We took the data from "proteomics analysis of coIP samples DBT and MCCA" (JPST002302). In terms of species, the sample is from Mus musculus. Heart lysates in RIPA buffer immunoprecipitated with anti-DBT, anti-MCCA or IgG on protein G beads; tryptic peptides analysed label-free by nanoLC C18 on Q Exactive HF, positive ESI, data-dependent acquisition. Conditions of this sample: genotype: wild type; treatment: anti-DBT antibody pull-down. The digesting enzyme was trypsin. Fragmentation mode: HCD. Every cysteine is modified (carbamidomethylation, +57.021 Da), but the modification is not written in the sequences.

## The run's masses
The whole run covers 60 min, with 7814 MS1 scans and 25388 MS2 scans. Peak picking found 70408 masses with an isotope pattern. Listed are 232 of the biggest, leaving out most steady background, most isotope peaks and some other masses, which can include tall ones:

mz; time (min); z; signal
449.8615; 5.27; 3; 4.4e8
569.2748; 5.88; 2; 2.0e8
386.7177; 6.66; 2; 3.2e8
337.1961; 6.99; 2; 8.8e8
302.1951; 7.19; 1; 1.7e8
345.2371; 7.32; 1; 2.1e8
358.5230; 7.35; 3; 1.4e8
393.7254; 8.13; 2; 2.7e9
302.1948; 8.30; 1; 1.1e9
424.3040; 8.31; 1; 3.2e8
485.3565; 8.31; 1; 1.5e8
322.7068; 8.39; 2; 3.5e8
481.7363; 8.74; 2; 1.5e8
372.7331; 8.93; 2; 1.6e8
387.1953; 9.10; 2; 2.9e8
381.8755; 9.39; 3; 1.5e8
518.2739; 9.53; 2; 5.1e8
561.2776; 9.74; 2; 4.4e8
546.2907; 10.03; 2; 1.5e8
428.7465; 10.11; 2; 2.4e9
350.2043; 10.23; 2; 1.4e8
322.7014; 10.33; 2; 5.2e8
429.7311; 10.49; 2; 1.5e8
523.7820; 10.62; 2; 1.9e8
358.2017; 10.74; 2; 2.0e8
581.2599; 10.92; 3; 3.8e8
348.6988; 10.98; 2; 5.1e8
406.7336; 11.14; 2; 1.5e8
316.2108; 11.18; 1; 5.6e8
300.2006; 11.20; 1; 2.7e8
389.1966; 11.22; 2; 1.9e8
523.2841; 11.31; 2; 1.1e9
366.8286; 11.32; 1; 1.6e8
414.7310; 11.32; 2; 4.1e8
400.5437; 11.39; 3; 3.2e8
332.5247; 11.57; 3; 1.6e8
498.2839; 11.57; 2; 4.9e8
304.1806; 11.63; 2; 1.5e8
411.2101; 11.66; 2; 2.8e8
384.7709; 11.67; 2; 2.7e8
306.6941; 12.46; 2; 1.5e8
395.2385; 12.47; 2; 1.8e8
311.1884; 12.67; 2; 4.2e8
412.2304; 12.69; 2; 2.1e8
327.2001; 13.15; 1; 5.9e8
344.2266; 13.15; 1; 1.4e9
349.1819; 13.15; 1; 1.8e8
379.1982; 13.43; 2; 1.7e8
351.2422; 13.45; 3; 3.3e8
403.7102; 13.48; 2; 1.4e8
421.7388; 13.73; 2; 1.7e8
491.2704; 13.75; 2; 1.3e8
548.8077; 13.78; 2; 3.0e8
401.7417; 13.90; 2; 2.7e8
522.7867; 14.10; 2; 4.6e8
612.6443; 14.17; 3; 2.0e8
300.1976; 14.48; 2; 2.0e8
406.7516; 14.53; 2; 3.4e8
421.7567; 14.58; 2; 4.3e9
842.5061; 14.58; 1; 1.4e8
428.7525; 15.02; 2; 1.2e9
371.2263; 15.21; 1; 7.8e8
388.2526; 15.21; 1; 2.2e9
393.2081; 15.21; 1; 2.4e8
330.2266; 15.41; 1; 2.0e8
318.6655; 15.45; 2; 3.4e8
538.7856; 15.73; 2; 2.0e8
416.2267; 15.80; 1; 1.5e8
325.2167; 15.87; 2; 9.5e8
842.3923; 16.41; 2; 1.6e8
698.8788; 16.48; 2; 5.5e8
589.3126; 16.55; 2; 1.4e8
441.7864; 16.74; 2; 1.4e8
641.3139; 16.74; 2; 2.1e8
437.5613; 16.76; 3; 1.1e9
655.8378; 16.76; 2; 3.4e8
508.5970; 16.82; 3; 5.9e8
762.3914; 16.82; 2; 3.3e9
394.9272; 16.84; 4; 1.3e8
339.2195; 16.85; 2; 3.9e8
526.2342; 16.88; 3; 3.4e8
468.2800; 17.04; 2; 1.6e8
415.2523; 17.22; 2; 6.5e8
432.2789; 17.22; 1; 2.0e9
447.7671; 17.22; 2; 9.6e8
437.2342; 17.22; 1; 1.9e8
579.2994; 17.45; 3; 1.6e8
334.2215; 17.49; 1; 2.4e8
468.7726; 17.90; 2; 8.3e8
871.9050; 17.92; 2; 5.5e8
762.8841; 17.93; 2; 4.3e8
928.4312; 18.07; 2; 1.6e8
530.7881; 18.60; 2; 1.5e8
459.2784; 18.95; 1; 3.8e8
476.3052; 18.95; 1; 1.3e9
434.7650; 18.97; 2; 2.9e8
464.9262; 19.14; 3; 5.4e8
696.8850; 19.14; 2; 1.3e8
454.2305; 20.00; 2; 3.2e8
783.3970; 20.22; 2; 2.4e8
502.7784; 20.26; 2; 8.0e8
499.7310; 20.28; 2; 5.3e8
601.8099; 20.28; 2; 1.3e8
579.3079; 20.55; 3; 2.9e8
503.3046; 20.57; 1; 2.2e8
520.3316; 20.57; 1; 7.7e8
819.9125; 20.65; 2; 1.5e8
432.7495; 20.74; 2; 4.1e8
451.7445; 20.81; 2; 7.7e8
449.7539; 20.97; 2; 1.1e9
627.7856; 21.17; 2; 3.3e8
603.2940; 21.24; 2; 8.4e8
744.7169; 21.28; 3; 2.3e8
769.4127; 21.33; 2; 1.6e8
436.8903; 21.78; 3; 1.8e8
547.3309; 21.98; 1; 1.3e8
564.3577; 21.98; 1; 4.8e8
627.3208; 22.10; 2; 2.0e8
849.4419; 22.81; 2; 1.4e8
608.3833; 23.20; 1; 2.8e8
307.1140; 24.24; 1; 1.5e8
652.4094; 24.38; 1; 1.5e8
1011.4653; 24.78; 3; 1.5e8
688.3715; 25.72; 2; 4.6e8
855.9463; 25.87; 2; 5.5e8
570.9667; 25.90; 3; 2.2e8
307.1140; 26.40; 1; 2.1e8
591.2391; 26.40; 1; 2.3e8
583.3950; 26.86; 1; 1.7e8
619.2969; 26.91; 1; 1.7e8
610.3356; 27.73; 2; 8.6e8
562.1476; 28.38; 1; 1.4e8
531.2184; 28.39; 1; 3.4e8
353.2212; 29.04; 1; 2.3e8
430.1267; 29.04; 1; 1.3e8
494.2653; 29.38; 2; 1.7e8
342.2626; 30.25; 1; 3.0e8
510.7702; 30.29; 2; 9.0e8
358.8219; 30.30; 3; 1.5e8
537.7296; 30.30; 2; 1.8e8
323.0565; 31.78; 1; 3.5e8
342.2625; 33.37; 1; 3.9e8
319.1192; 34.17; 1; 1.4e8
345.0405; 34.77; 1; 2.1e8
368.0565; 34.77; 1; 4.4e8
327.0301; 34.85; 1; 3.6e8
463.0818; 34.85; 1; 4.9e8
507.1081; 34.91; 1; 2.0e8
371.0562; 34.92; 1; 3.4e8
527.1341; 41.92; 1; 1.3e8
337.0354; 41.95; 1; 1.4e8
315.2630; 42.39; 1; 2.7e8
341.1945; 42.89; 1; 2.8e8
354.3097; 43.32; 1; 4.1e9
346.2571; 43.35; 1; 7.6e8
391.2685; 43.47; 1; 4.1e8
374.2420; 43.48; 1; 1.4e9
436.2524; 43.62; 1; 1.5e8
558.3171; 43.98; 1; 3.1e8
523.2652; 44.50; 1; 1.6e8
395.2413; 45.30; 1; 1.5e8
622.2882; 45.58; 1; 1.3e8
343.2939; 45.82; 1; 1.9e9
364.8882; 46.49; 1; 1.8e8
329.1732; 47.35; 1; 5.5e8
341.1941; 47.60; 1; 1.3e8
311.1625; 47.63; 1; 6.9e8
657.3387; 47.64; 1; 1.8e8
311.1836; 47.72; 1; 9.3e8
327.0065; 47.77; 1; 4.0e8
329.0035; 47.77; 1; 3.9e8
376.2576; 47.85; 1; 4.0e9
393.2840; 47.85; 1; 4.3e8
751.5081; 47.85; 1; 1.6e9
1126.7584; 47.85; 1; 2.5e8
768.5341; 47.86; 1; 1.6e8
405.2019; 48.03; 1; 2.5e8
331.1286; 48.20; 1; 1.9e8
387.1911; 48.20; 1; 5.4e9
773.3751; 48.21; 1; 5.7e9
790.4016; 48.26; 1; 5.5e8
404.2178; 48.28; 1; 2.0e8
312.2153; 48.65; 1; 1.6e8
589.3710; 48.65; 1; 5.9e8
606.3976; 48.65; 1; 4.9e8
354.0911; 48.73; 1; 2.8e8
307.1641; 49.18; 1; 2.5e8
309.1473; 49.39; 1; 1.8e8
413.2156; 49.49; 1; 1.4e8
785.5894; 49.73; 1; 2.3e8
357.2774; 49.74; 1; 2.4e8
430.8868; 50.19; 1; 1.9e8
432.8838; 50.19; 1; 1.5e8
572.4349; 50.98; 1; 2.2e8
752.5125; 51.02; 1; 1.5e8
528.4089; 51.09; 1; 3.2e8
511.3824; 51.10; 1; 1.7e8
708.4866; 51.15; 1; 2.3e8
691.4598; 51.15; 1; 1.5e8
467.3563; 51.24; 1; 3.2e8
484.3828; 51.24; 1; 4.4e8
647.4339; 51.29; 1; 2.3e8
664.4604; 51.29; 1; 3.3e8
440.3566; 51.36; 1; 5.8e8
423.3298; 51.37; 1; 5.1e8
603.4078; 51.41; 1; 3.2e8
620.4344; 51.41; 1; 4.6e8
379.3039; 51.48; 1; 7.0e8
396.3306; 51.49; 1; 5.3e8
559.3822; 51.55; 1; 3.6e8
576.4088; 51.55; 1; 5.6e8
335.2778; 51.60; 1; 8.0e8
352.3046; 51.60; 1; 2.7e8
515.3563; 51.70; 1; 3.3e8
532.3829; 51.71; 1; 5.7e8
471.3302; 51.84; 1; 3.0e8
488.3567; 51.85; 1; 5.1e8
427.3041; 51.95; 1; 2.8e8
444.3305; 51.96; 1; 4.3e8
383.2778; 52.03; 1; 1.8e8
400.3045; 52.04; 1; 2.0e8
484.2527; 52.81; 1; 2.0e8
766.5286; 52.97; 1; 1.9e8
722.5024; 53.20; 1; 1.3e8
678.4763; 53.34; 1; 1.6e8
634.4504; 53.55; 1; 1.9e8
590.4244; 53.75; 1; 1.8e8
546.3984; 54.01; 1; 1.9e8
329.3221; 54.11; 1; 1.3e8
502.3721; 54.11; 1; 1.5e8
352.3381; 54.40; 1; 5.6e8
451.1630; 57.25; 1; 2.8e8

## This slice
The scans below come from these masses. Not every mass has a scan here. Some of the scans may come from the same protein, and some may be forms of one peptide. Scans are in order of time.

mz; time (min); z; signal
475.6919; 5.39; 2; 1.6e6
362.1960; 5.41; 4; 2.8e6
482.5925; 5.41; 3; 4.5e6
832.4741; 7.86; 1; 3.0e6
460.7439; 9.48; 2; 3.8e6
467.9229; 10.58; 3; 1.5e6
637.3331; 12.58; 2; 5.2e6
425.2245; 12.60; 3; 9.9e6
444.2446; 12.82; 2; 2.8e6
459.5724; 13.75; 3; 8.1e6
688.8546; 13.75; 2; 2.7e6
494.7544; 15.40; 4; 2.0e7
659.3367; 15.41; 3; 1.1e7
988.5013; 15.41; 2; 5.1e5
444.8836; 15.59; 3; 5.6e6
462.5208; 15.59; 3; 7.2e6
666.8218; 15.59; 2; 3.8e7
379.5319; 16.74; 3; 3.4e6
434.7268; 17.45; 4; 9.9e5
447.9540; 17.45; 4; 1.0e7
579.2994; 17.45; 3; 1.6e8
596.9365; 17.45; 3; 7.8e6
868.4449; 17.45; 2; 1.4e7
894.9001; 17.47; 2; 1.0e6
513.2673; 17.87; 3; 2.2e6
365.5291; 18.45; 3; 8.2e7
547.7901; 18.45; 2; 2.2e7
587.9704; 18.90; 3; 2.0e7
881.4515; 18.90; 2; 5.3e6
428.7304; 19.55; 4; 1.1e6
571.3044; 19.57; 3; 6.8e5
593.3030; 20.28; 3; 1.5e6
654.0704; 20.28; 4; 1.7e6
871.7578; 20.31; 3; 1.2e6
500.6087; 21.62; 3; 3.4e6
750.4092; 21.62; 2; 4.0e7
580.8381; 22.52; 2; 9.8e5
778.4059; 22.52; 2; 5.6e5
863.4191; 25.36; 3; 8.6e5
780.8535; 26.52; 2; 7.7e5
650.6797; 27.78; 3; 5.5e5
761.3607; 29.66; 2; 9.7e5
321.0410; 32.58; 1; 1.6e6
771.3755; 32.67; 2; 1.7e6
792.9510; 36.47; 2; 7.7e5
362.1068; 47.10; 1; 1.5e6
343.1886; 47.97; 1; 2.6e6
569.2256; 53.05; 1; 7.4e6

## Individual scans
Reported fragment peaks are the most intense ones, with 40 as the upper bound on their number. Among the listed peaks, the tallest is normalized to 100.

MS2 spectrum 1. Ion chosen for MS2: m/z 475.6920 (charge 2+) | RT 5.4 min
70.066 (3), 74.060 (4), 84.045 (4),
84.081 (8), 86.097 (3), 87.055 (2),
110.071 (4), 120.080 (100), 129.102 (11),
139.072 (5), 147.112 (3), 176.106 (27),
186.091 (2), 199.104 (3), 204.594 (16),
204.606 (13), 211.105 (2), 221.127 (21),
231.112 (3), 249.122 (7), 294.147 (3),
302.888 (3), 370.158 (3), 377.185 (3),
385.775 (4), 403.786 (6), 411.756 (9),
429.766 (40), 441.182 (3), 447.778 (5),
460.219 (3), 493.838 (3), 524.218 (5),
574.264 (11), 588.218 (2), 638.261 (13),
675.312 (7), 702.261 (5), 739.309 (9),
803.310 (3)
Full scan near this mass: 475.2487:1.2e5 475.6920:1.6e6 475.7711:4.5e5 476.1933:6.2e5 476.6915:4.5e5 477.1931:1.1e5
Ranked matches:
1. FTNM(+31.99)MM(+15.99)K, probability 35%
2. FTNMM(+31.99)M(+15.99)K, probability 35%
These differ only in where the modification sits.
Protein: Small ribosomal subunit protein uS7m (Mrps7, Q80X85), if the peptide is right
Identified fragments (top candidate): 147.112: y1 | 294.147: y2 | 588.218: y4 | 702.261: y5 | 803.310: y6 | 249.122: b2 | 129.102: y1-H2O | 524.218: y4-CH4SO | 638.261: y5-CH4SO | 739.309: y6-CH4SO | 231.112: b2-H2O | 221.127: a2 | 74.060: imm(T) | 84.081: imm(K-NH3) | 87.055: imm(N) | 120.080: imm(F)

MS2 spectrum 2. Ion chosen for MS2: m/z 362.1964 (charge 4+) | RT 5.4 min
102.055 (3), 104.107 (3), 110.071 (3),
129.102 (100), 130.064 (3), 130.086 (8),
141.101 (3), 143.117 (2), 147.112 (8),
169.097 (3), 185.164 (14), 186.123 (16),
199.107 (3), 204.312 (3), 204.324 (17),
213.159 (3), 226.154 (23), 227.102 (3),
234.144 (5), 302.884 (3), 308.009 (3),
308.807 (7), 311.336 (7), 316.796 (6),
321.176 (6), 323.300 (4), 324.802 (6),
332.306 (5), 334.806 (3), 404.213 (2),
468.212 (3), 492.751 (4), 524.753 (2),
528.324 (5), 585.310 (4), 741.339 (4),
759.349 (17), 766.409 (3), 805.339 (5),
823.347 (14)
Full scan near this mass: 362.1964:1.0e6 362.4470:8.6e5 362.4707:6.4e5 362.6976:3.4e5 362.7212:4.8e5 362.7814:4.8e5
Ranked matches:
1. VLGKPKPEEM(+15.99)SSK, probability 99%
Protein: Myosin light chain 4 (Myl4, P09541)
Identified fragments: 147.112: y1 | 234.144: y2 | 321.176: y3 | 468.212: y4 | 823.347: y7 | 524.753: y9 2+ | 213.159: b2 | 129.102: y1-H2O | 130.086: y1-NH3 | 404.213: y4-CH4SO | 759.349: y7-CH4SO | 805.339: y7-H2O | 492.751: y9-CH4SO 2+ | 185.164: a2 | 102.055: imm(E)

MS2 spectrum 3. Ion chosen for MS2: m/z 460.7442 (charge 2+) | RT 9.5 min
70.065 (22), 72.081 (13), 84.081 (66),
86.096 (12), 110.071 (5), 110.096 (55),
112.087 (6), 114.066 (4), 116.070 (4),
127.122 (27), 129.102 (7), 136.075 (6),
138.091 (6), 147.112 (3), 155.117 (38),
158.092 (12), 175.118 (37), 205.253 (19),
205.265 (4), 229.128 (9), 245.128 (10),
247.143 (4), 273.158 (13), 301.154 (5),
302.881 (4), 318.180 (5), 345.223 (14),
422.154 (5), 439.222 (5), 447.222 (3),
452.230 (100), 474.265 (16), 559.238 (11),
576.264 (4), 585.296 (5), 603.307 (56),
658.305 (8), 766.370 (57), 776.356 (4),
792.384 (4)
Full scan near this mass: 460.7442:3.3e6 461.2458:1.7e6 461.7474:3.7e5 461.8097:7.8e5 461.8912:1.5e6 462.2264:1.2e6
Ranked matches:
1. (+26.02)-KYEEVAR, probability 90%
Protein: Tropomyosin alpha-1 chain (Tpm1, P58771) (or a close relative)
Identified fragments: 175.118: y1 | 345.223: y3 | 474.265: y4 | 603.307: y5 | 766.370: y6 | 155.117: b1 | 318.180: b2 | 447.222: b3 | 576.264: b4 | 158.092: y1-NH3 | 229.128: y2-NH3 | 585.296: y5-H2O | 301.154: b2-NH3 | 559.238: b4-NH3 | 658.305: b5-NH3 | 127.122: a1 | 452.230: precursor-NH3 2+ | 422.154: int. YEE | 72.081: imm(V) | 84.081: imm(K-NH3) | 112.087: imm(R-NH3) | 136.075: imm(Y)

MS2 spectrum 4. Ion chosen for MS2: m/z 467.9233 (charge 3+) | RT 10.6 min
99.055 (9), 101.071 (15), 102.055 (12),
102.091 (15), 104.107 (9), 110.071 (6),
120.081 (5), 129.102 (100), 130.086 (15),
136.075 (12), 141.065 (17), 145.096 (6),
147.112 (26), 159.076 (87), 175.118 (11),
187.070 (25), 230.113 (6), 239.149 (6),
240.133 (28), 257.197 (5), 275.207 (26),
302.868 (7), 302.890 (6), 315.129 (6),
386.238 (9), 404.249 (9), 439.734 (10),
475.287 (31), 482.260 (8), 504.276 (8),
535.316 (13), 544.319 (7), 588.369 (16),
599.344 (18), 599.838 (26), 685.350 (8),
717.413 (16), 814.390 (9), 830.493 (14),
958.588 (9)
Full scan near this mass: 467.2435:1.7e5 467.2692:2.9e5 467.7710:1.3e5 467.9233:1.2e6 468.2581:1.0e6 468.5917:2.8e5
Ranked matches:
1. DAQEKLELAEKK, probability 99%
Protein: Tropomyosin alpha-1 chain (Tpm1, P58771) (or a close relative)
Identified fragments: 147.112: y1 | 275.207: y2 | 404.249: y3 | 475.287: y4 | 588.369: y5 | 717.413: y6 | 830.493: y7 | 958.588: y8 | 544.319: y9 2+ | 187.070: b2 | 315.129: b3 | 685.350: b6 | 814.390: b7 | 129.102: y1-H2O | 130.086: y1-NH3 | 257.197: y2-H2O | 386.238: y3-H2O | 535.316: y9-H2O 2+ | 599.344: y10-H2O 2+ | 599.838: y10-NH3 2+ | 159.076: a2 | 101.071: imm(Q) | 102.055: imm(E)

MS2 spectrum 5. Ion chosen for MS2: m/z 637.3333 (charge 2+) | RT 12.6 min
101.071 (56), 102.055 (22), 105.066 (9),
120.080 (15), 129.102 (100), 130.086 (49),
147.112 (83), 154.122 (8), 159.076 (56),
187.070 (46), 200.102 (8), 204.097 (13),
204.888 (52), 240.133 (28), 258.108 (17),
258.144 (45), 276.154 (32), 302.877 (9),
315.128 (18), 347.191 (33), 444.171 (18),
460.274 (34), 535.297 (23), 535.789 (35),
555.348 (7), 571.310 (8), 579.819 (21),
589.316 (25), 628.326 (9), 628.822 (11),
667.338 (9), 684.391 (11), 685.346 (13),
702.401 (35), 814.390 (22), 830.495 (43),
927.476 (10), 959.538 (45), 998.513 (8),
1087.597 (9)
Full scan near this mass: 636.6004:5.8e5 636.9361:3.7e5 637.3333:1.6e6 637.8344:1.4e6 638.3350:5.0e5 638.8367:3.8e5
Against scan 4, this peptide measures about 128.10 Da lighter. Recurring here: that scan's b2, b3, b6, b7 and y1. Shifted by that mass: that scan's y3 to 276.154 (y2 here), y4 to 347.191 (y3 here), y5 to 460.274 (y4 here), y6 to 589.316 (y5 here), y7 to 702.401 (y6 here).
Ranked matches:
1. DAQEKLELAEK, probability 99%
Protein: Tropomyosin alpha-1 chain (Tpm1, P58771) (or a close relative)
Identified fragments: 147.112: y1 | 276.154: y2 | 347.191: y3 | 460.274: y4 | 589.316: y5 | 702.401: y6 | 830.495: y7 | 959.538: y8 | 1087.597: y9 | 579.819: y10 2+ | 187.070: b2 | 315.128: b3 | 444.171: b4 | 685.346: b6 | 814.390: b7 | 927.476: b8 | 998.513: b9 | 129.102: y1-H2O | 130.086: y1-NH3 | 258.144: y2-H2O | 571.310: y5-H2O | 684.391: y6-H2O | 535.297: y9-H2O 2+ | 535.789: y9-NH3 2+ | 667.338: b6-H2O | 159.076: a2 | 628.326: precursor-H2O 2+ | 628.822: precursor-NH3 2+ | 200.102: int. AQ | 258.108: int. QE | 101.071: imm(Q) | 102.055: imm(E)

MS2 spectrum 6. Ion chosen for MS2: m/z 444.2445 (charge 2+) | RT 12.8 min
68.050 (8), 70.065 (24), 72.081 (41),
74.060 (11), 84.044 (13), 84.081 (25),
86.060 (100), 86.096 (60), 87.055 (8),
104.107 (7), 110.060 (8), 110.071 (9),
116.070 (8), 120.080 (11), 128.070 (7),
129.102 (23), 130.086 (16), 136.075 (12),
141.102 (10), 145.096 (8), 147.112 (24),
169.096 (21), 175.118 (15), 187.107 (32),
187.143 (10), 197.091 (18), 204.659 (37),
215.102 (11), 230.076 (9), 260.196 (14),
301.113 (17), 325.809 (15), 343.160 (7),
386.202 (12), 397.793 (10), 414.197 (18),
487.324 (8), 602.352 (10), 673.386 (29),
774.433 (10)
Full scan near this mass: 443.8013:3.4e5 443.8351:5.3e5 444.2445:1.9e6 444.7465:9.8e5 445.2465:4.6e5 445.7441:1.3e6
Ranked matches:
1. (+42.01)-ATADNLIK, probability 85%
Protein: Enoyl-CoA delta isomerase 1, mitochondrial (Eci1, P42125)
Identified fragments: 147.112: y1 | 260.196: y2 | 487.324: y4 | 602.352: y5 | 673.386: y6 | 774.433: y7 | 215.102: b2 | 129.102: y1-H2O | 130.086: y1-NH3 | 197.091: b2-H2O | 86.060: a1 | 187.107: a2 | 230.076: int. DN | 301.113: int. ADN | 343.160: int. DNL | 414.197: int. ADNL | 74.060: imm(T) | 84.081: imm(K-NH3) | 86.096: imm(L/I) | 87.055: imm(N)

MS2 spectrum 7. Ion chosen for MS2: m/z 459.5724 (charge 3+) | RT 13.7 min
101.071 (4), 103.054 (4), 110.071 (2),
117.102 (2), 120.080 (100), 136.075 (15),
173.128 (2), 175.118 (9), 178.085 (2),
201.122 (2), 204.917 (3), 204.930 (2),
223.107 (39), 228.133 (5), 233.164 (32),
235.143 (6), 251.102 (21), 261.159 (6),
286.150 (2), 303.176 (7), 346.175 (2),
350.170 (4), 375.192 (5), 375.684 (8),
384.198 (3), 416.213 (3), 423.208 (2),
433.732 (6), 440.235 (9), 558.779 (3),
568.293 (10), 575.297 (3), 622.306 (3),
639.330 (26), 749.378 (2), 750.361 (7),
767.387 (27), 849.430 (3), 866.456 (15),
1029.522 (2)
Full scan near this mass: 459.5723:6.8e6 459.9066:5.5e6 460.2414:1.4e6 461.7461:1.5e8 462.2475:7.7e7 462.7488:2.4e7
Ranked matches:
1. FLSYVQAQHQR, probability 99%
Protein: 2-methoxy-6-polyprenyl-1,4-benzoquinol methylase, mitochondrial (Coq5, Q9CXI0)
Identified fragments: 175.118: y1 | 303.176: y2 | 440.235: y3 | 568.293: y4 | 639.330: y5 | 767.387: y6 | 384.198: y6 2+ | 866.456: y7 | 433.732: y7 2+ | 1029.522: y8 | 558.779: y9 2+ | 261.159: b2 | 286.150: y2-NH3 | 423.208: y3-NH3 | 622.306: y5-NH3 | 750.361: y6-NH3 | 375.684: y6-NH3 2+ | 849.430: y7-NH3 | 233.164: a2 | 173.128: int. LS-CO | 201.122: int. LS | 223.107: int. SY-CO | 228.133: int. VQ | 251.102: int. SY | 350.170: int. SYV | 101.071: imm(Q) | 110.071: imm(H) | 120.080: imm(F) | 136.075: imm(Y)

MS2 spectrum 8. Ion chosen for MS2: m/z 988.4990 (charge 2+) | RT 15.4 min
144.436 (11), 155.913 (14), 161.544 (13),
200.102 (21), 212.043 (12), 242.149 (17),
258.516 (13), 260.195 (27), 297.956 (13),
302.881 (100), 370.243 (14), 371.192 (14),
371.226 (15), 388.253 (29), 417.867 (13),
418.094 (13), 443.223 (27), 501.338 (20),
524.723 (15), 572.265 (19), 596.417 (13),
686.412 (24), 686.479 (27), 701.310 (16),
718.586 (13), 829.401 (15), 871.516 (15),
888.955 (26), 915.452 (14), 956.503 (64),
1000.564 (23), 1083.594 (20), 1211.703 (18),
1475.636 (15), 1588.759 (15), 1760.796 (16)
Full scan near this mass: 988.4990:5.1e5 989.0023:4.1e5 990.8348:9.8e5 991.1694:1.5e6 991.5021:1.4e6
Ranked matches:
1. AQKDEEKM(+15.99)EIQEIQLK, probability 99%
Protein: Tropomyosin alpha-1 chain (Tpm1, P58771)
Identified fragments: 260.195: y2 | 388.253: y3 | 501.338: y4 | 871.516: y7 | 1000.564: y8 | 888.955: y14 2+ | 200.102: b2 | 443.223: b4 | 572.265: b5 | 701.310: b6 | 829.401: b7 | 1588.759: b13 | 915.452: b15 2+ | 370.243: y3-H2O | 371.226: y3-NH3 | 1083.594: y9-CH4SO | 956.503: precursor-CH4SO 2+ | 371.192: int. EIQ

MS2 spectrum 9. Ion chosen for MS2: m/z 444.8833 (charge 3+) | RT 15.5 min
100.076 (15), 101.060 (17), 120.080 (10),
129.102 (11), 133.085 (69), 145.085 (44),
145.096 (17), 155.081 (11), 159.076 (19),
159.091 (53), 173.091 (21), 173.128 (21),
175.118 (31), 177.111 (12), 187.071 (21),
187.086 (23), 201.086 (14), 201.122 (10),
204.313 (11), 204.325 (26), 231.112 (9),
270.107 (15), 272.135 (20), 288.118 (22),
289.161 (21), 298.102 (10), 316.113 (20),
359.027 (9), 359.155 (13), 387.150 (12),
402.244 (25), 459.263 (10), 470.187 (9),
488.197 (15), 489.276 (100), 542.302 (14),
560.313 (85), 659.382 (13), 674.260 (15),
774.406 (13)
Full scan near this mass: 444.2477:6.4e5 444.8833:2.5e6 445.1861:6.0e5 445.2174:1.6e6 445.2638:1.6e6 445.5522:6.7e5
Ranked matches:
1. ATDAEADVASLNR, probability 99%
Protein: Tropomyosin alpha-1 chain (Tpm1, P58771) (or a close relative)
Identified fragments: 175.118: y1 | 289.161: y2 | 145.085: y2 2+ | 402.244: y3 | 489.276: y4 | 560.313: y5 | 659.382: y6 | 774.406: y7 | 173.091: b2 | 288.118: b3 | 359.155: b4 | 488.197: b5 | 674.260: b7 | 272.135: y2-NH3 | 542.302: y5-H2O | 155.081: b2-H2O | 270.107: b3-H2O | 470.187: b5-H2O | 145.096: a2 | 159.076: int. AS | 173.128: int. SL-CO | 187.071: int. DA | 201.086: int. AE | 201.122: int. SL | 298.102: int. DAE-H2O | 316.113: int. DAE | 387.150: int. DAEA

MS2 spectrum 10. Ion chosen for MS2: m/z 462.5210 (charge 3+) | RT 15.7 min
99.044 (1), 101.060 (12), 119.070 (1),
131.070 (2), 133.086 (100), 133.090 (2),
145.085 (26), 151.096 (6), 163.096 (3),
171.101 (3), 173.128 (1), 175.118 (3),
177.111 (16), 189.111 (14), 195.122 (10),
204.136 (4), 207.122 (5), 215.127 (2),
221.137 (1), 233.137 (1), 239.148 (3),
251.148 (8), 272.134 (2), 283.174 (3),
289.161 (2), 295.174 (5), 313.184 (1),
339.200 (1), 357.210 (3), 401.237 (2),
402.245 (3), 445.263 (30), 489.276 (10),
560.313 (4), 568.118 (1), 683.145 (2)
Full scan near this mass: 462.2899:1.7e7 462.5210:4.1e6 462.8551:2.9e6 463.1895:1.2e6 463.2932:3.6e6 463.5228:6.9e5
Ranked matches:
1. ATDAEADVASLNR with an iron(III) ion in place of three protons (+52.911 Da) (unlocalised), probability 40%
Protein: Tropomyosin alpha-1 chain (Tpm1, P58771) (or a close relative), if the peptide is right
Identified fragments: 175.118: y1 | 289.161: y2 | 145.085: y2 2+ | 402.245: y3 | 489.276: y4 | 560.313: y5 | 272.134: y2-NH3

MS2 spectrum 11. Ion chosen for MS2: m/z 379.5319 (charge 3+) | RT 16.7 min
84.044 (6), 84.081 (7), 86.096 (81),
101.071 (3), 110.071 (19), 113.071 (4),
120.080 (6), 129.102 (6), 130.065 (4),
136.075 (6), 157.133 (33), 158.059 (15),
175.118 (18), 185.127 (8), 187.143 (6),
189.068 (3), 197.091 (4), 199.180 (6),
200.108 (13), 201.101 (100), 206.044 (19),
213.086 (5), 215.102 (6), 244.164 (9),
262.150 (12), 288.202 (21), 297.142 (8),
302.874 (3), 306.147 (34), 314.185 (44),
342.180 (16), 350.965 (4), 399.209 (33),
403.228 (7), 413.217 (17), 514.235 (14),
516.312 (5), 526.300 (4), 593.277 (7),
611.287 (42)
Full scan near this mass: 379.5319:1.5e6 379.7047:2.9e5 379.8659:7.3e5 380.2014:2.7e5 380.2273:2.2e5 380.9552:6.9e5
Ranked matches:
1. (+42.01)-WLAIPDHSR, probability 90%
Protein: Enoyl-CoA delta isomerase 1, mitochondrial (Eci1, P42125)
Identified fragments: 175.118: y1 | 262.150: y2 | 399.209: y3 | 200.108: y3 2+ | 514.235: y4 | 611.287: y5 | 306.147: y5 2+ | 342.180: b2 | 413.217: b3 | 526.300: b4 | 593.277: y5-H2O | 297.142: y5-H2O 2+ | 201.101: a1 | 314.185: a2 | 157.133: int. LA-CO | 185.127: int. LA | 213.086: int. PD | 86.096: imm(L/I) | 110.071: imm(H)

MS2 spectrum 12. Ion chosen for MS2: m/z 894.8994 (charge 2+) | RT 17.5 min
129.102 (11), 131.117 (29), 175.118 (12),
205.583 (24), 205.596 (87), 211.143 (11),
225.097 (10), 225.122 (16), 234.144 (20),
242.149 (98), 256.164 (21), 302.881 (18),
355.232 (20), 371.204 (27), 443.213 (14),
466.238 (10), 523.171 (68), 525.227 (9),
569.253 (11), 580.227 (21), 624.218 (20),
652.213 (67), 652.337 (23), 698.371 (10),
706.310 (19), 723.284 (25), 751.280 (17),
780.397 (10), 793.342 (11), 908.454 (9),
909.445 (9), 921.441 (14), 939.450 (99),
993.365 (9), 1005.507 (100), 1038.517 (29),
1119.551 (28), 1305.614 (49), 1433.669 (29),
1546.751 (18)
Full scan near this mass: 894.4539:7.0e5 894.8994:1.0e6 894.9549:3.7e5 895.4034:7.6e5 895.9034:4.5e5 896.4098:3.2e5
Ranked matches:
1. VGVVDEVVPEDQVHSK and an iron(III) ion in place of three protons (+52.911 Da), position not fixed by the fragments, probability 90%
Protein: Enoyl-CoA delta isomerase 1, mitochondrial (Eci1, P42125)
Identified fragments: 234.144: y2 | 371.204: y3 | 939.450: y8 | 1038.517: y9 | 256.164: b3 | 355.232: b4 | 523.171: b5 | 652.213: b6 | 751.280: b7 | 921.441: y8-H2O | 129.102: a2 | 624.218: a6 | 723.284: a7 | 569.253: int. PEDQV | 706.310: int. PEDQVH

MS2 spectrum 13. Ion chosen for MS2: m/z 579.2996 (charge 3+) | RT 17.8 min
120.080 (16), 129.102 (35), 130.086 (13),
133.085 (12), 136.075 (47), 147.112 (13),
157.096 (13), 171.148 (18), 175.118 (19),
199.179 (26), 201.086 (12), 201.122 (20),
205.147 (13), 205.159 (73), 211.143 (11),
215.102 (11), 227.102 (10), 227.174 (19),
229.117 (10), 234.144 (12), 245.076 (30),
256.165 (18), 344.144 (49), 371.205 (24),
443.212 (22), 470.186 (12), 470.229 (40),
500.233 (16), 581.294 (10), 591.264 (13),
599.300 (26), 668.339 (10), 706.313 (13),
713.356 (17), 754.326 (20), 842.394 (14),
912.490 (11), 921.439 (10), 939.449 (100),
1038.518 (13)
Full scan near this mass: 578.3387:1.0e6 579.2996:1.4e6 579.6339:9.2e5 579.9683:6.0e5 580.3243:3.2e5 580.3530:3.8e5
Relative to scan 12, the neutral mass is about 52.91 Da lighter. Shared peaks include that scan's b3, y2, y3, y8 and y9. Shifted by that mass: that scan's b6 to 599.300.
Ranked matches:
1. VGVVDEVVPEDQVHSK, probability 99%
Protein: Enoyl-CoA delta isomerase 1, mitochondrial (Eci1, P42125)
Identified fragments: 147.112: y1 | 234.144: y2 | 371.205: y3 | 713.356: y6 | 842.394: y7 | 939.449: y8 | 470.229: y8 2+ | 1038.518: y9 | 157.096: b2 | 256.165: b3 | 599.300: b6 | 130.086: y1-NH3 | 921.439: y8-H2O | 581.294: b6-H2O | 129.102: a2 | 201.122: int. EV-CO | 215.102: int. VD | 227.102: int. PE | 229.117: int. EV | 245.076: int. DE | 344.144: int. VDE | 443.212: int. VVDE | 470.186: int. PEDQ | 706.313: int. PEDQVH

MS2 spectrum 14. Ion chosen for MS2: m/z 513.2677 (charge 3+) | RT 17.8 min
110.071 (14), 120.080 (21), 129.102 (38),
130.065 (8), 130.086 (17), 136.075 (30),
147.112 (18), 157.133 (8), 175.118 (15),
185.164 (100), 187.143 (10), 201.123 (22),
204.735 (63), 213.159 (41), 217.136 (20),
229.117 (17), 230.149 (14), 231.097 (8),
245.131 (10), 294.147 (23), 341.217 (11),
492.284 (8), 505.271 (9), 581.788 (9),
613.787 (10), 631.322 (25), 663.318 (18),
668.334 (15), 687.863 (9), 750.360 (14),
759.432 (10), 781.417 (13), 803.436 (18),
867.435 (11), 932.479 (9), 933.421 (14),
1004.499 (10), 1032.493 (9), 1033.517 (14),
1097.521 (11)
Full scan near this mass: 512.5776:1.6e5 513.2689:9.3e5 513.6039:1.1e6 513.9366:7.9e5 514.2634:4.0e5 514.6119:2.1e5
Ranked matches:
1. VLVETEGPAGVAVM(+15.99)K with a sodium ion in place of a proton (+21.982 Da); the site is not settled, probability 40%
Protein: Enoyl-CoA delta isomerase 1, mitochondrial (Eci1, P42125), if the peptide is right
Identified fragments: 147.112: y1 | 294.147: y2 | 1097.521: y11 | 613.787: y12 2+ | 663.318: y13 2+ | 213.159: b2 | 750.360: b7 | 129.102: y1-H2O | 130.086: y1-NH3 | 230.149: y2-CH4SO | 932.479: y10-CH4SO | 1033.517: y11-CH4SO | 581.788: y12-CH4SO 2+ | 631.322: y13-CH4SO 2+ | 185.164: a2

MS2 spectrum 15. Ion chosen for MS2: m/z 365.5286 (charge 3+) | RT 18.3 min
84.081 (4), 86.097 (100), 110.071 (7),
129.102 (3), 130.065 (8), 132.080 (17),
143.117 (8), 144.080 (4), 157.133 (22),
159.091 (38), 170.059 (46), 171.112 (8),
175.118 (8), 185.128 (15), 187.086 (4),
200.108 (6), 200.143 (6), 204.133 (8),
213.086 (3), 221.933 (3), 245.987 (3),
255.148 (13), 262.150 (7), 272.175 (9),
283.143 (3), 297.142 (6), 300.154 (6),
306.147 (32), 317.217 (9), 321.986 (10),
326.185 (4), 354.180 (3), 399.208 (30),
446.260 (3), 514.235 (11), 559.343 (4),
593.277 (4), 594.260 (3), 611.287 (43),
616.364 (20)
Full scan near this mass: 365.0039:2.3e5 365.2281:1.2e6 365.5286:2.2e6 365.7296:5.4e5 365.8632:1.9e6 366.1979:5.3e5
Relative to scan 11, the neutral mass is about 42.01 Da lighter. Recurring here: that scan's y1, y2, y3, y3 2+, y4, y5 and y5 2+.
Ranked matches:
1. WLAIPDHSR, probability 99%
Protein: Enoyl-CoA delta isomerase 1, mitochondrial (Eci1, P42125)
Identified fragments: 175.118: y1 | 262.150: y2 | 399.208: y3 | 200.108: y3 2+ | 514.235: y4 | 611.287: y5 | 306.147: y5 2+ | 593.277: y5-H2O | 594.260: y5-NH3 | 297.142: y5-H2O 2+ | 354.180: y6-NH3 2+ | 272.175: a2 | 157.133: int. LA-CO | 185.128: int. LA | 213.086: int. PD | 86.097: imm(L/I) | 110.071: imm(H) | 159.091: imm(W)

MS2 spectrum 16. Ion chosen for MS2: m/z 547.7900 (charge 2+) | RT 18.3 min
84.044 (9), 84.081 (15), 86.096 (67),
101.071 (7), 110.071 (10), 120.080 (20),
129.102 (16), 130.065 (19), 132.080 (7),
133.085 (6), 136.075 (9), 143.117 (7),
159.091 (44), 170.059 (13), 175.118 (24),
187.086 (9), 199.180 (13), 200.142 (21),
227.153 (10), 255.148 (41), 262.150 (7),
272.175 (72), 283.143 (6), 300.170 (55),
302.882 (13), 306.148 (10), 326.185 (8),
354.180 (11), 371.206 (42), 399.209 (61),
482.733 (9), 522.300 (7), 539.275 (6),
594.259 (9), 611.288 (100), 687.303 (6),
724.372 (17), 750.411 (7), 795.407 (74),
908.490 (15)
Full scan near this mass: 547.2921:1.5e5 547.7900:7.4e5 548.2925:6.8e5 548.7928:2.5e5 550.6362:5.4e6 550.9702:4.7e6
The same neutral mass as scan 15, at another charge and at about the same time. The peaks in common include that scan's y1, y2, y3, y5 and y5 2+.
Ranked matches:
1. WLAIPDHSR, probability 99%
Protein: Enoyl-CoA delta isomerase 1, mitochondrial (Eci1, P42125)
Identified fragments: 175.118: y1 | 262.150: y2 | 399.209: y3 | 611.288: y5 | 306.148: y5 2+ | 724.372: y6 | 795.407: y7 | 908.490: y8 | 300.170: b2 | 371.206: b3 | 594.259: y5-NH3 | 354.180: y6-NH3 2+ | 272.175: a2 | 539.275: precursor-NH3 2+ | 86.096: imm(L/I) | 110.071: imm(H) | 159.091: imm(W)

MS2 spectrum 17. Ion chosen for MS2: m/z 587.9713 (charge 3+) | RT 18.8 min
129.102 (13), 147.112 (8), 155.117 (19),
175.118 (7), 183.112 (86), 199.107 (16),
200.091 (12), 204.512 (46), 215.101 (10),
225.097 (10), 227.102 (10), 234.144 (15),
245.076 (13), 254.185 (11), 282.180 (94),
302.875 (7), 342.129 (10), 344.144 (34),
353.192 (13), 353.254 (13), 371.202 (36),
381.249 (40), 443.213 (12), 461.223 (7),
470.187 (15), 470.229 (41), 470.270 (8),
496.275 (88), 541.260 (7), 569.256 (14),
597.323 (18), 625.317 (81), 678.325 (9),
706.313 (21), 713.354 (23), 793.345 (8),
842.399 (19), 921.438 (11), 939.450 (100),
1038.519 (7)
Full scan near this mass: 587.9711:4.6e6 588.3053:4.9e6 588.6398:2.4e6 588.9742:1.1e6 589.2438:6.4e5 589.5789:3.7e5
Compared with scan 13, this peptide measures about 26.02 Da heavier. Shared peaks include scan 13's y1, y2, y3, y6, y7, y8, y8 2+ and y9. Moved by the same mass: scan 13's b2 to 183.112, b3 to 282.180, b6 to 625.317.
Ranked matches:
1. (+26.02)-VGVVDEVVPEDQVHSK, probability 90%
Protein: Enoyl-CoA delta isomerase 1, mitochondrial (Eci1, P42125)
Identified fragments: 147.112: y1 | 234.144: y2 | 371.202: y3 | 470.270: y4 | 713.354: y6 | 842.399: y7 | 939.450: y8 | 470.229: y8 2+ | 1038.519: y9 | 183.112: b2 | 282.180: b3 | 381.249: b4 | 496.275: b5 | 625.317: b6 | 129.102: y1-H2O | 353.192: y3-H2O | 921.438: y8-H2O | 461.223: y8-H2O 2+ | 155.117: a2 | 254.185: a3 | 353.254: a4 | 597.323: a6 | 199.107: int. PE-CO | 215.101: int. VD | 225.097: int. HS | 227.102: int. PE | 245.076: int. DE | 342.129: int. PED | 344.144: int. VDE | 443.213: int. VVDE | 470.187: int. PEDQ | 569.256: int. PEDQV | 706.313: int. PEDQVH

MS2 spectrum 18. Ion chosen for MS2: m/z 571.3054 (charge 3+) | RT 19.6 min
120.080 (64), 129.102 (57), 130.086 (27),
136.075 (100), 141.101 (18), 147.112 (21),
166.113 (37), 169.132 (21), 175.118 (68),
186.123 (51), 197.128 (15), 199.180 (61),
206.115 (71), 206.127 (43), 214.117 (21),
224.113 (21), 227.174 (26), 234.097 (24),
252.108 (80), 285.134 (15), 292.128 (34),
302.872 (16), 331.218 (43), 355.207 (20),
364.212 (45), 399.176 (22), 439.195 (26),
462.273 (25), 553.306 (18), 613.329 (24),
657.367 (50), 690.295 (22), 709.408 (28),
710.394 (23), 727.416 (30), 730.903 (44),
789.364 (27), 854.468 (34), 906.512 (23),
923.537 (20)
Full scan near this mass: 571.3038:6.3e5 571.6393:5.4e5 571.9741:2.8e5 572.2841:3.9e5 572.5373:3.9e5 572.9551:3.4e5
Ranked matches:
1. GGHFYQVPVPLADRR, probability 99%
Protein: Small ribosomal subunit protein uS7m (Mrps7, Q80X85)
Identified fragments: 175.118: y1 | 331.218: y2 | 166.113: y2 2+ | 727.416: y6 | 364.212: y6 2+ | 923.537: y8 | 462.273: y8 2+ | 657.367: y11 2+ | 730.903: y12 2+ | 252.108: b3 | 399.176: b4 | 690.295: b6 | 789.364: b7 | 709.408: y6-H2O | 710.394: y6-NH3 | 355.207: y6-H2O 2+ | 906.512: y8-NH3 | 234.097: b3-H2O | 224.113: a3 | 169.132: int. VP-CO | 197.128: int. VP | 285.134: int. HF | 292.128: int. YQ | 439.195: int. FYQ | 553.306: int. PLADR | 120.080: imm(F) | 136.075: imm(Y)

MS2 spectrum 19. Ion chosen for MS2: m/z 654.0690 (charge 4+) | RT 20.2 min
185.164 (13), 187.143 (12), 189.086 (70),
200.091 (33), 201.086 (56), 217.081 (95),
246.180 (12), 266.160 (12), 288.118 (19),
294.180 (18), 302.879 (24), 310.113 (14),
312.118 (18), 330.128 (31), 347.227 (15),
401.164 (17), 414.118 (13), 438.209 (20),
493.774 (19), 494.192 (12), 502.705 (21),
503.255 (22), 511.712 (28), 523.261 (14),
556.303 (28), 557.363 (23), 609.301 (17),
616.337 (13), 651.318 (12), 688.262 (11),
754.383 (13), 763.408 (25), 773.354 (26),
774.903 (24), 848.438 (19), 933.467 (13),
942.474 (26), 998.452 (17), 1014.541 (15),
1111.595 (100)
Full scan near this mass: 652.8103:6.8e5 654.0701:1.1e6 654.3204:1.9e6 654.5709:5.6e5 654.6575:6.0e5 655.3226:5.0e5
Ranked matches:
1. SEAEEAITSFN(+0.98)GHKPPGSSEPITVK, probability 85%
Protein: ELAV-like protein 1 (Elavl1, P70372)
Identified fragments: 246.180: y2 | 347.227: y3 | 557.363: y5 | 1014.541: y10 | 1111.595: y11 | 556.303: y11 2+ | 774.903: y15 2+ | 848.438: y16 2+ | 942.474: y18 2+ | 217.081: b2 | 288.118: b3 | 933.467: y18-H2O 2+ | 189.086: a2 | 201.086: int. EA | 266.160: int. HK | 310.113: int. N(+0.98)GH | 312.118: int. EAE-H2O | 330.128: int. EAE | 401.164: int. AEEA | 438.209: int. N(+0.98)GHK

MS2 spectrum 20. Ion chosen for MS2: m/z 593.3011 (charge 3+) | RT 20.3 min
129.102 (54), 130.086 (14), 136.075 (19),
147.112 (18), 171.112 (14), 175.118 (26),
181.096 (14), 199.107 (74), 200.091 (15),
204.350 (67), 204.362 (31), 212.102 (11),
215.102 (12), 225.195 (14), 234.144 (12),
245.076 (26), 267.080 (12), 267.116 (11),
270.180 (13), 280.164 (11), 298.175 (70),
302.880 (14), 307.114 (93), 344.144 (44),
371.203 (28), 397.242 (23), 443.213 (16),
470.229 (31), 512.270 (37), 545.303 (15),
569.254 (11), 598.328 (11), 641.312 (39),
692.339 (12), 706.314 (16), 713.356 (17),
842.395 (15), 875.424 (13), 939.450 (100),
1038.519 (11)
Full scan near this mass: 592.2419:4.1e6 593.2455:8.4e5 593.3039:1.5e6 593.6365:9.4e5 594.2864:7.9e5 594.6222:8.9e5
Compared with scan 13, this peptide measures about 42.00 Da heavier. Shared peaks include scan 13's y1, y2, y3, y6, y7, y8, y8 2+ and y9. Moved by the same mass: scan 13's b2 to 199.107, b3 to 298.175, b6 to 641.312.
Ranked matches:
1. (+42.01)-VGVVDEVVPEDQVHSK, probability 90%
Protein: Enoyl-CoA delta isomerase 1, mitochondrial (Eci1, P42125)
Identified fragments: 147.112: y1 | 234.144: y2 | 371.203: y3 | 598.328: y5 | 713.356: y6 | 842.395: y7 | 939.450: y8 | 470.229: y8 2+ | 1038.519: y9 | 199.107: b2 | 298.175: b3 | 397.242: b4 | 512.270: b5 | 641.312: b6 | 129.102: y1-H2O | 130.086: y1-NH3 | 181.096: b2-H2O | 280.164: b3-H2O | 171.112: a2 | 270.180: a3 | 215.102: int. VD | 245.076: int. DE | 344.144: int. VDE | 443.213: int. VVDE | 569.254: int. PEDQV | 706.314: int. PEDQVH

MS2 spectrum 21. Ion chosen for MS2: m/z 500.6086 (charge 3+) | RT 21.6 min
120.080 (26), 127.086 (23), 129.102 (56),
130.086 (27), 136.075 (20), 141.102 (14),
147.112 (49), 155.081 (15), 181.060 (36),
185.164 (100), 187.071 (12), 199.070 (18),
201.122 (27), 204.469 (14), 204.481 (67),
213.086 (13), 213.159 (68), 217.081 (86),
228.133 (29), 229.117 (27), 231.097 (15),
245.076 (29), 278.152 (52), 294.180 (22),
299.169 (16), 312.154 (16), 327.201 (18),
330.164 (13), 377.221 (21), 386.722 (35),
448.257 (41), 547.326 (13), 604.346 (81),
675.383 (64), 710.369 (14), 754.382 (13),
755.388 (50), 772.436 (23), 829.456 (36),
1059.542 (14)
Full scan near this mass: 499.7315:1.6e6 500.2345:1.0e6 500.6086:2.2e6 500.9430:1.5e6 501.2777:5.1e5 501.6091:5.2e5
Ranked matches:
1. VLVETEGPAGVAVMK, probability 99%
Protein: Enoyl-CoA delta isomerase 1, mitochondrial (Eci1, P42125)
Identified fragments: 147.112: y1 | 278.152: y2 | 377.221: y3 | 448.257: y4 | 547.326: y5 | 604.346: y6 | 675.383: y7 | 772.436: y8 | 386.722: y8 2+ | 829.456: y9 | 1059.542: y11 | 213.159: b2 | 129.102: y1-H2O | 130.086: y1-NH3 | 710.369: b7-H2O | 185.164: a2 | 127.086: int. GP-CO | 155.081: int. GP | 187.071: int. EG | 201.122: int. VE-CO | 213.086: int. ET-H2O | 228.133: int. AGV | 229.117: int. VE | 231.097: int. ET | 299.169: int. AGVA | 312.154: int. VET-H2O | 327.201: int. GVAV | 330.164: int. VET

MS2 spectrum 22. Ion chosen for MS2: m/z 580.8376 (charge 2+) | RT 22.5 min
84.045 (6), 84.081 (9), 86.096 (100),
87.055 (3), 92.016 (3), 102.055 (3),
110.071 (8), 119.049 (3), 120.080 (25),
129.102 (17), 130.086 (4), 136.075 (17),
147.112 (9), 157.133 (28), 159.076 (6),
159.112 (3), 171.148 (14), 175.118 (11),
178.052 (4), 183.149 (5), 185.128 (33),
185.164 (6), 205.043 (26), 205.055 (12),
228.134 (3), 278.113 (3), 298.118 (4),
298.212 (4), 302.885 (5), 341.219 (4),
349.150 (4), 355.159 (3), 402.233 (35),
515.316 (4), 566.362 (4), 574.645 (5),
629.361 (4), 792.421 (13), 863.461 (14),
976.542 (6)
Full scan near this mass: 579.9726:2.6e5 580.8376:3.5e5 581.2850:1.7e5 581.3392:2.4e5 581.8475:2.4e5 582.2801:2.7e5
Ranked matches:
1. IAIAYNLPGTK, probability 99%
Protein: Pentatricopeptide repeat-containing protein 2, mitochondrial (Ptcd2, Q8R3K3)
Identified fragments: 147.112: y1 | 402.233: y4 | 515.316: y5 | 629.361: y6 | 792.421: y7 | 863.461: y8 | 976.542: y9 | 185.128: b2 | 298.212: b3 | 129.102: y1-H2O | 130.086: y1-NH3 | 157.133: a2 | 159.076: int. GT | 228.134: int. NL | 278.113: int. YN | 349.150: int. AYN | 84.081: imm(K-NH3) | 86.096: imm(L/I) | 87.055: imm(N) | 136.075: imm(Y)

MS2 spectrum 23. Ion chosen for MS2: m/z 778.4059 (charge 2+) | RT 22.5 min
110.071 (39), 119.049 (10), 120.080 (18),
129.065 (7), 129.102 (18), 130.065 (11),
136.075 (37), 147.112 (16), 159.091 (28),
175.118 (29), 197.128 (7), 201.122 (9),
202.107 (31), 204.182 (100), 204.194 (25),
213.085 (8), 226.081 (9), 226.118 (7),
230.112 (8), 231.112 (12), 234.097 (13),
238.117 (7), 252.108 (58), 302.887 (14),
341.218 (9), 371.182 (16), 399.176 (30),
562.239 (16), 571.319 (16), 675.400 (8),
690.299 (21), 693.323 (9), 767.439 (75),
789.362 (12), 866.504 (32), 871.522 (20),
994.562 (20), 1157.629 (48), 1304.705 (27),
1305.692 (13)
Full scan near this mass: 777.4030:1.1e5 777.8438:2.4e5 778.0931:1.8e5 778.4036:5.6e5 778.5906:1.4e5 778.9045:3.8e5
Compared with scan 18, this peptide measures about 156.10 Da lighter. The peaks in common include that scan's b3, b4, b6, b7 and y1. Moved by the same mass: scan 18's y6 to 571.319 (y5 here), y8 to 767.439 (y7 here).
Ranked matches:
1. GGHFYQVPVPLADR, probability 99%
Protein: Small ribosomal subunit protein uS7m (Mrps7, Q80X85)
Identified fragments: 175.118: y1 | 571.319: y5 | 767.439: y7 | 866.504: y8 | 994.562: y9 | 1157.629: y10 | 1304.705: y11 | 252.108: b3 | 399.176: b4 | 562.239: b5 | 690.299: b6 | 789.362: b7 | 234.097: b3-H2O | 371.182: a4 | 197.128: int. VP | 110.071: imm(H) | 120.080: imm(F) | 136.075: imm(Y)

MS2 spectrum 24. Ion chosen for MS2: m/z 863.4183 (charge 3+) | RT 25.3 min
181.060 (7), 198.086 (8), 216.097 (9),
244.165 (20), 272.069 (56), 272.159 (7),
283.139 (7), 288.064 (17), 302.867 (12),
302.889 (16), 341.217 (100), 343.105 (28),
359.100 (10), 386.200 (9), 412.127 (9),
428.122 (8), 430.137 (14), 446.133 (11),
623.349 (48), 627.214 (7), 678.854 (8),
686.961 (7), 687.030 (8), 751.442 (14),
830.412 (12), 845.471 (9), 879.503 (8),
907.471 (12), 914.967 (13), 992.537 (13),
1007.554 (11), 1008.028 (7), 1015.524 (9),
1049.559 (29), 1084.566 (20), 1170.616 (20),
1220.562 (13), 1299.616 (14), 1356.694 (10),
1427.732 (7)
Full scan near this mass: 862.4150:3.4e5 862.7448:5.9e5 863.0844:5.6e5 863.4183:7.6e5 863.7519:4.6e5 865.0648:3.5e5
Ranked matches: none found

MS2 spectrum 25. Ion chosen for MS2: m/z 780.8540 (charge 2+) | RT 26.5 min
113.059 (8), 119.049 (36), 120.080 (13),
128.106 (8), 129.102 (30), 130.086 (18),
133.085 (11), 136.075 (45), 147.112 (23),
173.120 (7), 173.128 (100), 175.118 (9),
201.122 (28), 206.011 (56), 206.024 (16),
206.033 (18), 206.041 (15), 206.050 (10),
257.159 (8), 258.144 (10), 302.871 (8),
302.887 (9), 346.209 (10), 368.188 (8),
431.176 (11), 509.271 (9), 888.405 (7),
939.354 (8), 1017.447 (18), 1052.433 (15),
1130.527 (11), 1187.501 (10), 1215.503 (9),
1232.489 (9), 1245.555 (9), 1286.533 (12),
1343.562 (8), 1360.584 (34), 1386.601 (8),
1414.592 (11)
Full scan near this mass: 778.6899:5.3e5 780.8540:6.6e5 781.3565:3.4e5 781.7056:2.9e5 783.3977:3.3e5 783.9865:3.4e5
Ranked matches:
1. SIDDLEDELYAQK plus a sodium ion in place of a proton (+21.982 Da), site not determined, probability 90%
Protein: Tropomyosin alpha-1 chain (Tpm1, P58771)
Identified fragments: 147.112: y1 | 346.209: y3 | 509.271: y4 | 888.405: y7 | 1017.447: y8 | 1130.527: y9 | 1245.555: y10 | 1360.584: y11 | 201.122: b2 | 431.176: b4 | 939.354: b8 | 1052.433: b9 | 1215.503: b10 | 1286.533: b11 | 1414.592: b12 | 129.102: y1-H2O | 130.086: y1-NH3 | 257.159: y2-H2O | 258.144: y2-NH3 | 1343.562: y11-NH3 | 173.128: a2 | 1187.501: a10 | 1386.601: a12 | 136.075: imm(Y)

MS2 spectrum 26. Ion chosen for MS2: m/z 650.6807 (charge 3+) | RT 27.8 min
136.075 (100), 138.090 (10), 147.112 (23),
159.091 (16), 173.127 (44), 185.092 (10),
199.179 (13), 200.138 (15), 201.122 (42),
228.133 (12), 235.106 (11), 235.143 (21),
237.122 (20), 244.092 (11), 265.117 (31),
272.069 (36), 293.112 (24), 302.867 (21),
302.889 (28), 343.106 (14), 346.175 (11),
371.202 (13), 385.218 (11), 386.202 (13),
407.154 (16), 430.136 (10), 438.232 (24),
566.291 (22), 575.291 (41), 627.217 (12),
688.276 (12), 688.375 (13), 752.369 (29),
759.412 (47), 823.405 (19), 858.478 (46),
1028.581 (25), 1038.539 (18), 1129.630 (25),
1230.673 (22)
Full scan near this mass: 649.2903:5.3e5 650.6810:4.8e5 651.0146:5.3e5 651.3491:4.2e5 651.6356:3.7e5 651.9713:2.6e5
Ranked matches:
1. VTYENLTTGIVAIHSGFK, probability 99%
Protein: 2-methoxy-6-polyprenyl-1,4-benzoquinol methylase, mitochondrial (Coq5, Q9CXI0)
Identified fragments: 147.112: y1 | 438.232: y4 | 575.291: y5 | 688.375: y6 | 759.412: y7 | 858.478: y8 | 1028.581: y10 | 1129.630: y11 | 1230.673: y12 | 201.122: b2 | 371.202: y7-H2O 2+ | 346.175: b3-H2O | 173.127: a2 | 200.138: int. NL-CO | 228.133: int. NL | 237.122: int. TY-CO | 244.092: int. EN | 265.117: int. TY | 293.112: int. YE | 407.154: int. YEN | 136.075: imm(Y)

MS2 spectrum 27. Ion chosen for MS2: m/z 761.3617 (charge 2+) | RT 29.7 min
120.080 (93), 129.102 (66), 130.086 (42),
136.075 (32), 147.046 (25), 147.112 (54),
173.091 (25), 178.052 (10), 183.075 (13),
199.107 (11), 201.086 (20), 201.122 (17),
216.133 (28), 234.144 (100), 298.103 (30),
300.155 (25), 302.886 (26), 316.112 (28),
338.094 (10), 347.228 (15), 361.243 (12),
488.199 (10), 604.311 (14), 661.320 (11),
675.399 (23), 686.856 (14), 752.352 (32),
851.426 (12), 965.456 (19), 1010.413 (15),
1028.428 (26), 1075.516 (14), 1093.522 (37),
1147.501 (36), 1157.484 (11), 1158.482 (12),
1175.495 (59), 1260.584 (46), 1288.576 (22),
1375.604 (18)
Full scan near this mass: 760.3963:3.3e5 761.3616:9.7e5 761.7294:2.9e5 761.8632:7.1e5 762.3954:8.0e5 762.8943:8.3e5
Ranked matches: not identified

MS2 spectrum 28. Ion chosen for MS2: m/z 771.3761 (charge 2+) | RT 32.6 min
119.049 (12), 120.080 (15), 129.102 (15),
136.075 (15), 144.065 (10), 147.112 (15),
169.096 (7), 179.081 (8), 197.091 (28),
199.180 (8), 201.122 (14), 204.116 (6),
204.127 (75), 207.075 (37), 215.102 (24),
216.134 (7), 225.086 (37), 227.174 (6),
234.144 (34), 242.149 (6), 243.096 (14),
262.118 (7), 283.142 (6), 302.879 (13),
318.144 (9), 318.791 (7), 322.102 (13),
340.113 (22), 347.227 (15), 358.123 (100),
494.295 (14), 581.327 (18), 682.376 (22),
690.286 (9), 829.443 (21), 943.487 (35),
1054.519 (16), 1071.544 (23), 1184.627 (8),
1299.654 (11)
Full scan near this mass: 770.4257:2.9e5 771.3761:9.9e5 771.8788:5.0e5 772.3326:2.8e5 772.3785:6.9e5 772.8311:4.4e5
Ranked matches:
1. (+42.01)-EADIQNFTSFISK, probability 65%
Protein: Enoyl-CoA delta isomerase 1, mitochondrial (Eci1, P42125), if the peptide is right
Identified fragments: 147.112: y1 | 234.144: y2 | 347.227: y3 | 494.295: y4 | 581.327: y5 | 682.376: y6 | 829.443: y7 | 943.487: y8 | 1071.544: y9 | 1184.627: y10 | 1299.654: y11 | 243.096: b2 | 358.123: b3 | 129.102: y1-H2O | 216.134: y2-H2O | 1054.519: y9-NH3 | 225.086: b2-H2O | 340.113: b3-H2O | 144.065: a1 | 215.102: a2 | 201.122: int. IS | 242.149: int. IQ | 262.118: int. NF | 120.080: imm(F)

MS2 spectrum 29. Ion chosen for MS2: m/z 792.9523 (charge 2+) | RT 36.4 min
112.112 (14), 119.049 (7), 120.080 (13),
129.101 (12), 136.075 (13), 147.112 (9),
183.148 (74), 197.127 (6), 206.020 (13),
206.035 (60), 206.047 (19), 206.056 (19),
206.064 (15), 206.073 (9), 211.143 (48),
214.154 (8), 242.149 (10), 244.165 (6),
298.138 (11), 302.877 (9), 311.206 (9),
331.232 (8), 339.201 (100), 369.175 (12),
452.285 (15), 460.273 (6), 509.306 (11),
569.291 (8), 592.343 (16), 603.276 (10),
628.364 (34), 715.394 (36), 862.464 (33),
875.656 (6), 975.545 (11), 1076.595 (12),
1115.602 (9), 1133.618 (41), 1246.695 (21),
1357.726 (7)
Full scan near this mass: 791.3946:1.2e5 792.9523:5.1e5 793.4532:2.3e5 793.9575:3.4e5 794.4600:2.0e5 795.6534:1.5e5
Ranked matches:
1. (+26.02)-ALQLGTLFSPAEALK, probability 85%
Protein: Enoyl-CoA delta isomerase 1, mitochondrial (Eci1, P42125)
Identified fragments: 147.112: y1 | 331.232: y3 | 460.273: y4 | 628.364: y6 | 715.394: y7 | 862.464: y8 | 975.545: y9 | 1076.595: y10 | 1133.618: y11 | 1246.695: y12 | 211.143: b2 | 339.201: b3 | 452.285: b4 | 509.306: b5 | 129.101: y1-H2O | 1115.602: y11-H2O | 1357.726: y13-NH3 | 592.343: b6-H2O | 183.148: a2 | 311.206: a3 | 214.154: int. LQ-CO | 242.149: int. LQ | 298.138: int. PAE | 369.175: int. PAEA | 120.080: imm(F)

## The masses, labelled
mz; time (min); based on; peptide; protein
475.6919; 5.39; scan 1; FTNM(+31.99)MM(+15.99)K (only a guess); Mrps7, if the peptide is right
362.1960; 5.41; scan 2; VLGKPKPEEM(+15.99)SSK; Myl4
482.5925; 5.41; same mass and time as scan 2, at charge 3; VLGKPKPEEM(+15.99)SSK; Myl4
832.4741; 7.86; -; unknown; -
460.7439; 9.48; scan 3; (+26.02)-KYEEVAR; Tpm1 (or a close relative)
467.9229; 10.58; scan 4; DAQEKLELAEKK; Tpm1 (or a close relative)
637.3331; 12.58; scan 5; DAQEKLELAEK; Tpm1 (or a close relative)
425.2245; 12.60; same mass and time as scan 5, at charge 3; DAQEKLELAEK; Tpm1 (or a close relative)
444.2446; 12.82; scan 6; (+42.01)-ATADNLIK; Eci1
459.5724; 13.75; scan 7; FLSYVQAQHQR; Coq5
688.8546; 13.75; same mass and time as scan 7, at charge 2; FLSYVQAQHQR; Coq5
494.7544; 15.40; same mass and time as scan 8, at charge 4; AQKDEEKM(+15.99)EIQEIQLK; Tpm1
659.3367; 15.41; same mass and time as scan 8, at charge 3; AQKDEEKM(+15.99)EIQEIQLK; Tpm1
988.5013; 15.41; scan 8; AQKDEEKM(+15.99)EIQEIQLK; Tpm1
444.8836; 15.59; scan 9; ATDAEADVASLNR; Tpm1 (or a close relative)
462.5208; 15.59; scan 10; ATDAEADVASLNR with an iron(III) ion in place of three protons (+52.911 Da) (unlocalised) (only a guess); Tpm1 (or a close relative), if the peptide is right
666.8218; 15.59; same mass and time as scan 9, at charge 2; ATDAEADVASLNR; Tpm1 (or a close relative)
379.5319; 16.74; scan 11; (+42.01)-WLAIPDHSR; Eci1
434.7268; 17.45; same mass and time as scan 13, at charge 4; VGVVDEVVPEDQVHSK; Eci1
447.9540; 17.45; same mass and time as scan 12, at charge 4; VGVVDEVVPEDQVHSK plus an iron(III) ion in place of three protons (+52.911 Da), site not determined; Eci1
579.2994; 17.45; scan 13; VGVVDEVVPEDQVHSK; Eci1
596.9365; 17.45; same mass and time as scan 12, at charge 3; VGVVDEVVPEDQVHSK with an iron(III) ion in place of three protons (+52.911 Da); the site is not settled; Eci1
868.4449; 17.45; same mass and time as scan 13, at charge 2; VGVVDEVVPEDQVHSK; Eci1
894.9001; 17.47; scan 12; VGVVDEVVPEDQVHSK with an iron(III) ion in place of three protons (+52.911 Da) (unlocalised); Eci1
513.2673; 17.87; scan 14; VLVETEGPAGVAVM(+15.99)K, carrying a sodium ion in place of a proton (+21.982 Da) at an undetermined site (only a guess); Eci1, if the peptide is right
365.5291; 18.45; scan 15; WLAIPDHSR; Eci1
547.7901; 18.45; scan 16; WLAIPDHSR; Eci1
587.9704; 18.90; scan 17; (+26.02)-VGVVDEVVPEDQVHSK; Eci1
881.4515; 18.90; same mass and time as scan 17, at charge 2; (+26.02)-VGVVDEVVPEDQVHSK; Eci1
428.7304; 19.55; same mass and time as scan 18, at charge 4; GGHFYQVPVPLADRR; Mrps7
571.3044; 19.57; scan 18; GGHFYQVPVPLADRR; Mrps7
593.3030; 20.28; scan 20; (+42.01)-VGVVDEVVPEDQVHSK; Eci1
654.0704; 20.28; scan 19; SEAEEAITSFN(+0.98)GHKPPGSSEPITVK; Elavl1
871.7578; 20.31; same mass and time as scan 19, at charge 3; SEAEEAITSFN(+0.98)GHKPPGSSEPITVK; Elavl1
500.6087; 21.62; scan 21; VLVETEGPAGVAVMK; Eci1
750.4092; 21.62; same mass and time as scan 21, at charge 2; VLVETEGPAGVAVMK; Eci1
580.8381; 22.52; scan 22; IAIAYNLPGTK; Ptcd2
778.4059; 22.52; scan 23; GGHFYQVPVPLADR; Mrps7
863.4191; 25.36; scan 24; unknown; -
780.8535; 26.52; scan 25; SIDDLEDELYAQK with a sodium ion in place of a proton (+21.982 Da) (unlocalised); Tpm1
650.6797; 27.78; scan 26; VTYENLTTGIVAIHSGFK; Coq5
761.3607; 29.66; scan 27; unknown; -
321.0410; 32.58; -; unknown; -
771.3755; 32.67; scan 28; (+42.01)-EADIQNFTSFISK (uncertain); Eci1, if the peptide is right
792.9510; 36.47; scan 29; (+26.02)-ALQLGTLFSPAEALK; Eci1
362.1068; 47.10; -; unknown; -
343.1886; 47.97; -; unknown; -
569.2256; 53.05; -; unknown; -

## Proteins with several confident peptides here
- Scans 3, 4, 5, 8, 9 and 25: 6 peptides of Tropomyosin alpha-1 chain (Tpm1, P58771). These scans cover residues 66-90, 134-149, 161-167 and 252-264 of its 284 residues. 4 of the peptides could also come from a close relative. Scan 10 may belong here too.
- Scans 6, 11, 12, 13, 15, 16, 17, 20, 21 and 29: 5 peptides of Enoyl-CoA delta isomerase 1, mitochondrial (Eci1, P42125). These scans cover residues 34-48, 192-222, 230-238 and 248-255 of its 289 residues. Scans 14 and 28 may belong here too.
- Scans 7 and 26: 2 peptides of 2-methoxy-6-polyprenyl-1,4-benzoquinol methylase, mitochondrial (Coq5, Q9CXI0). These scans cover residues 124-134 and 309-326 of its 327 residues.
- Scans 18 and 23: 2 peptides of Small ribosomal subunit protein uS7m (Mrps7, Q80X85). These scans cover residues 164-178 of its 242 residues. Scan 1 may belong here too.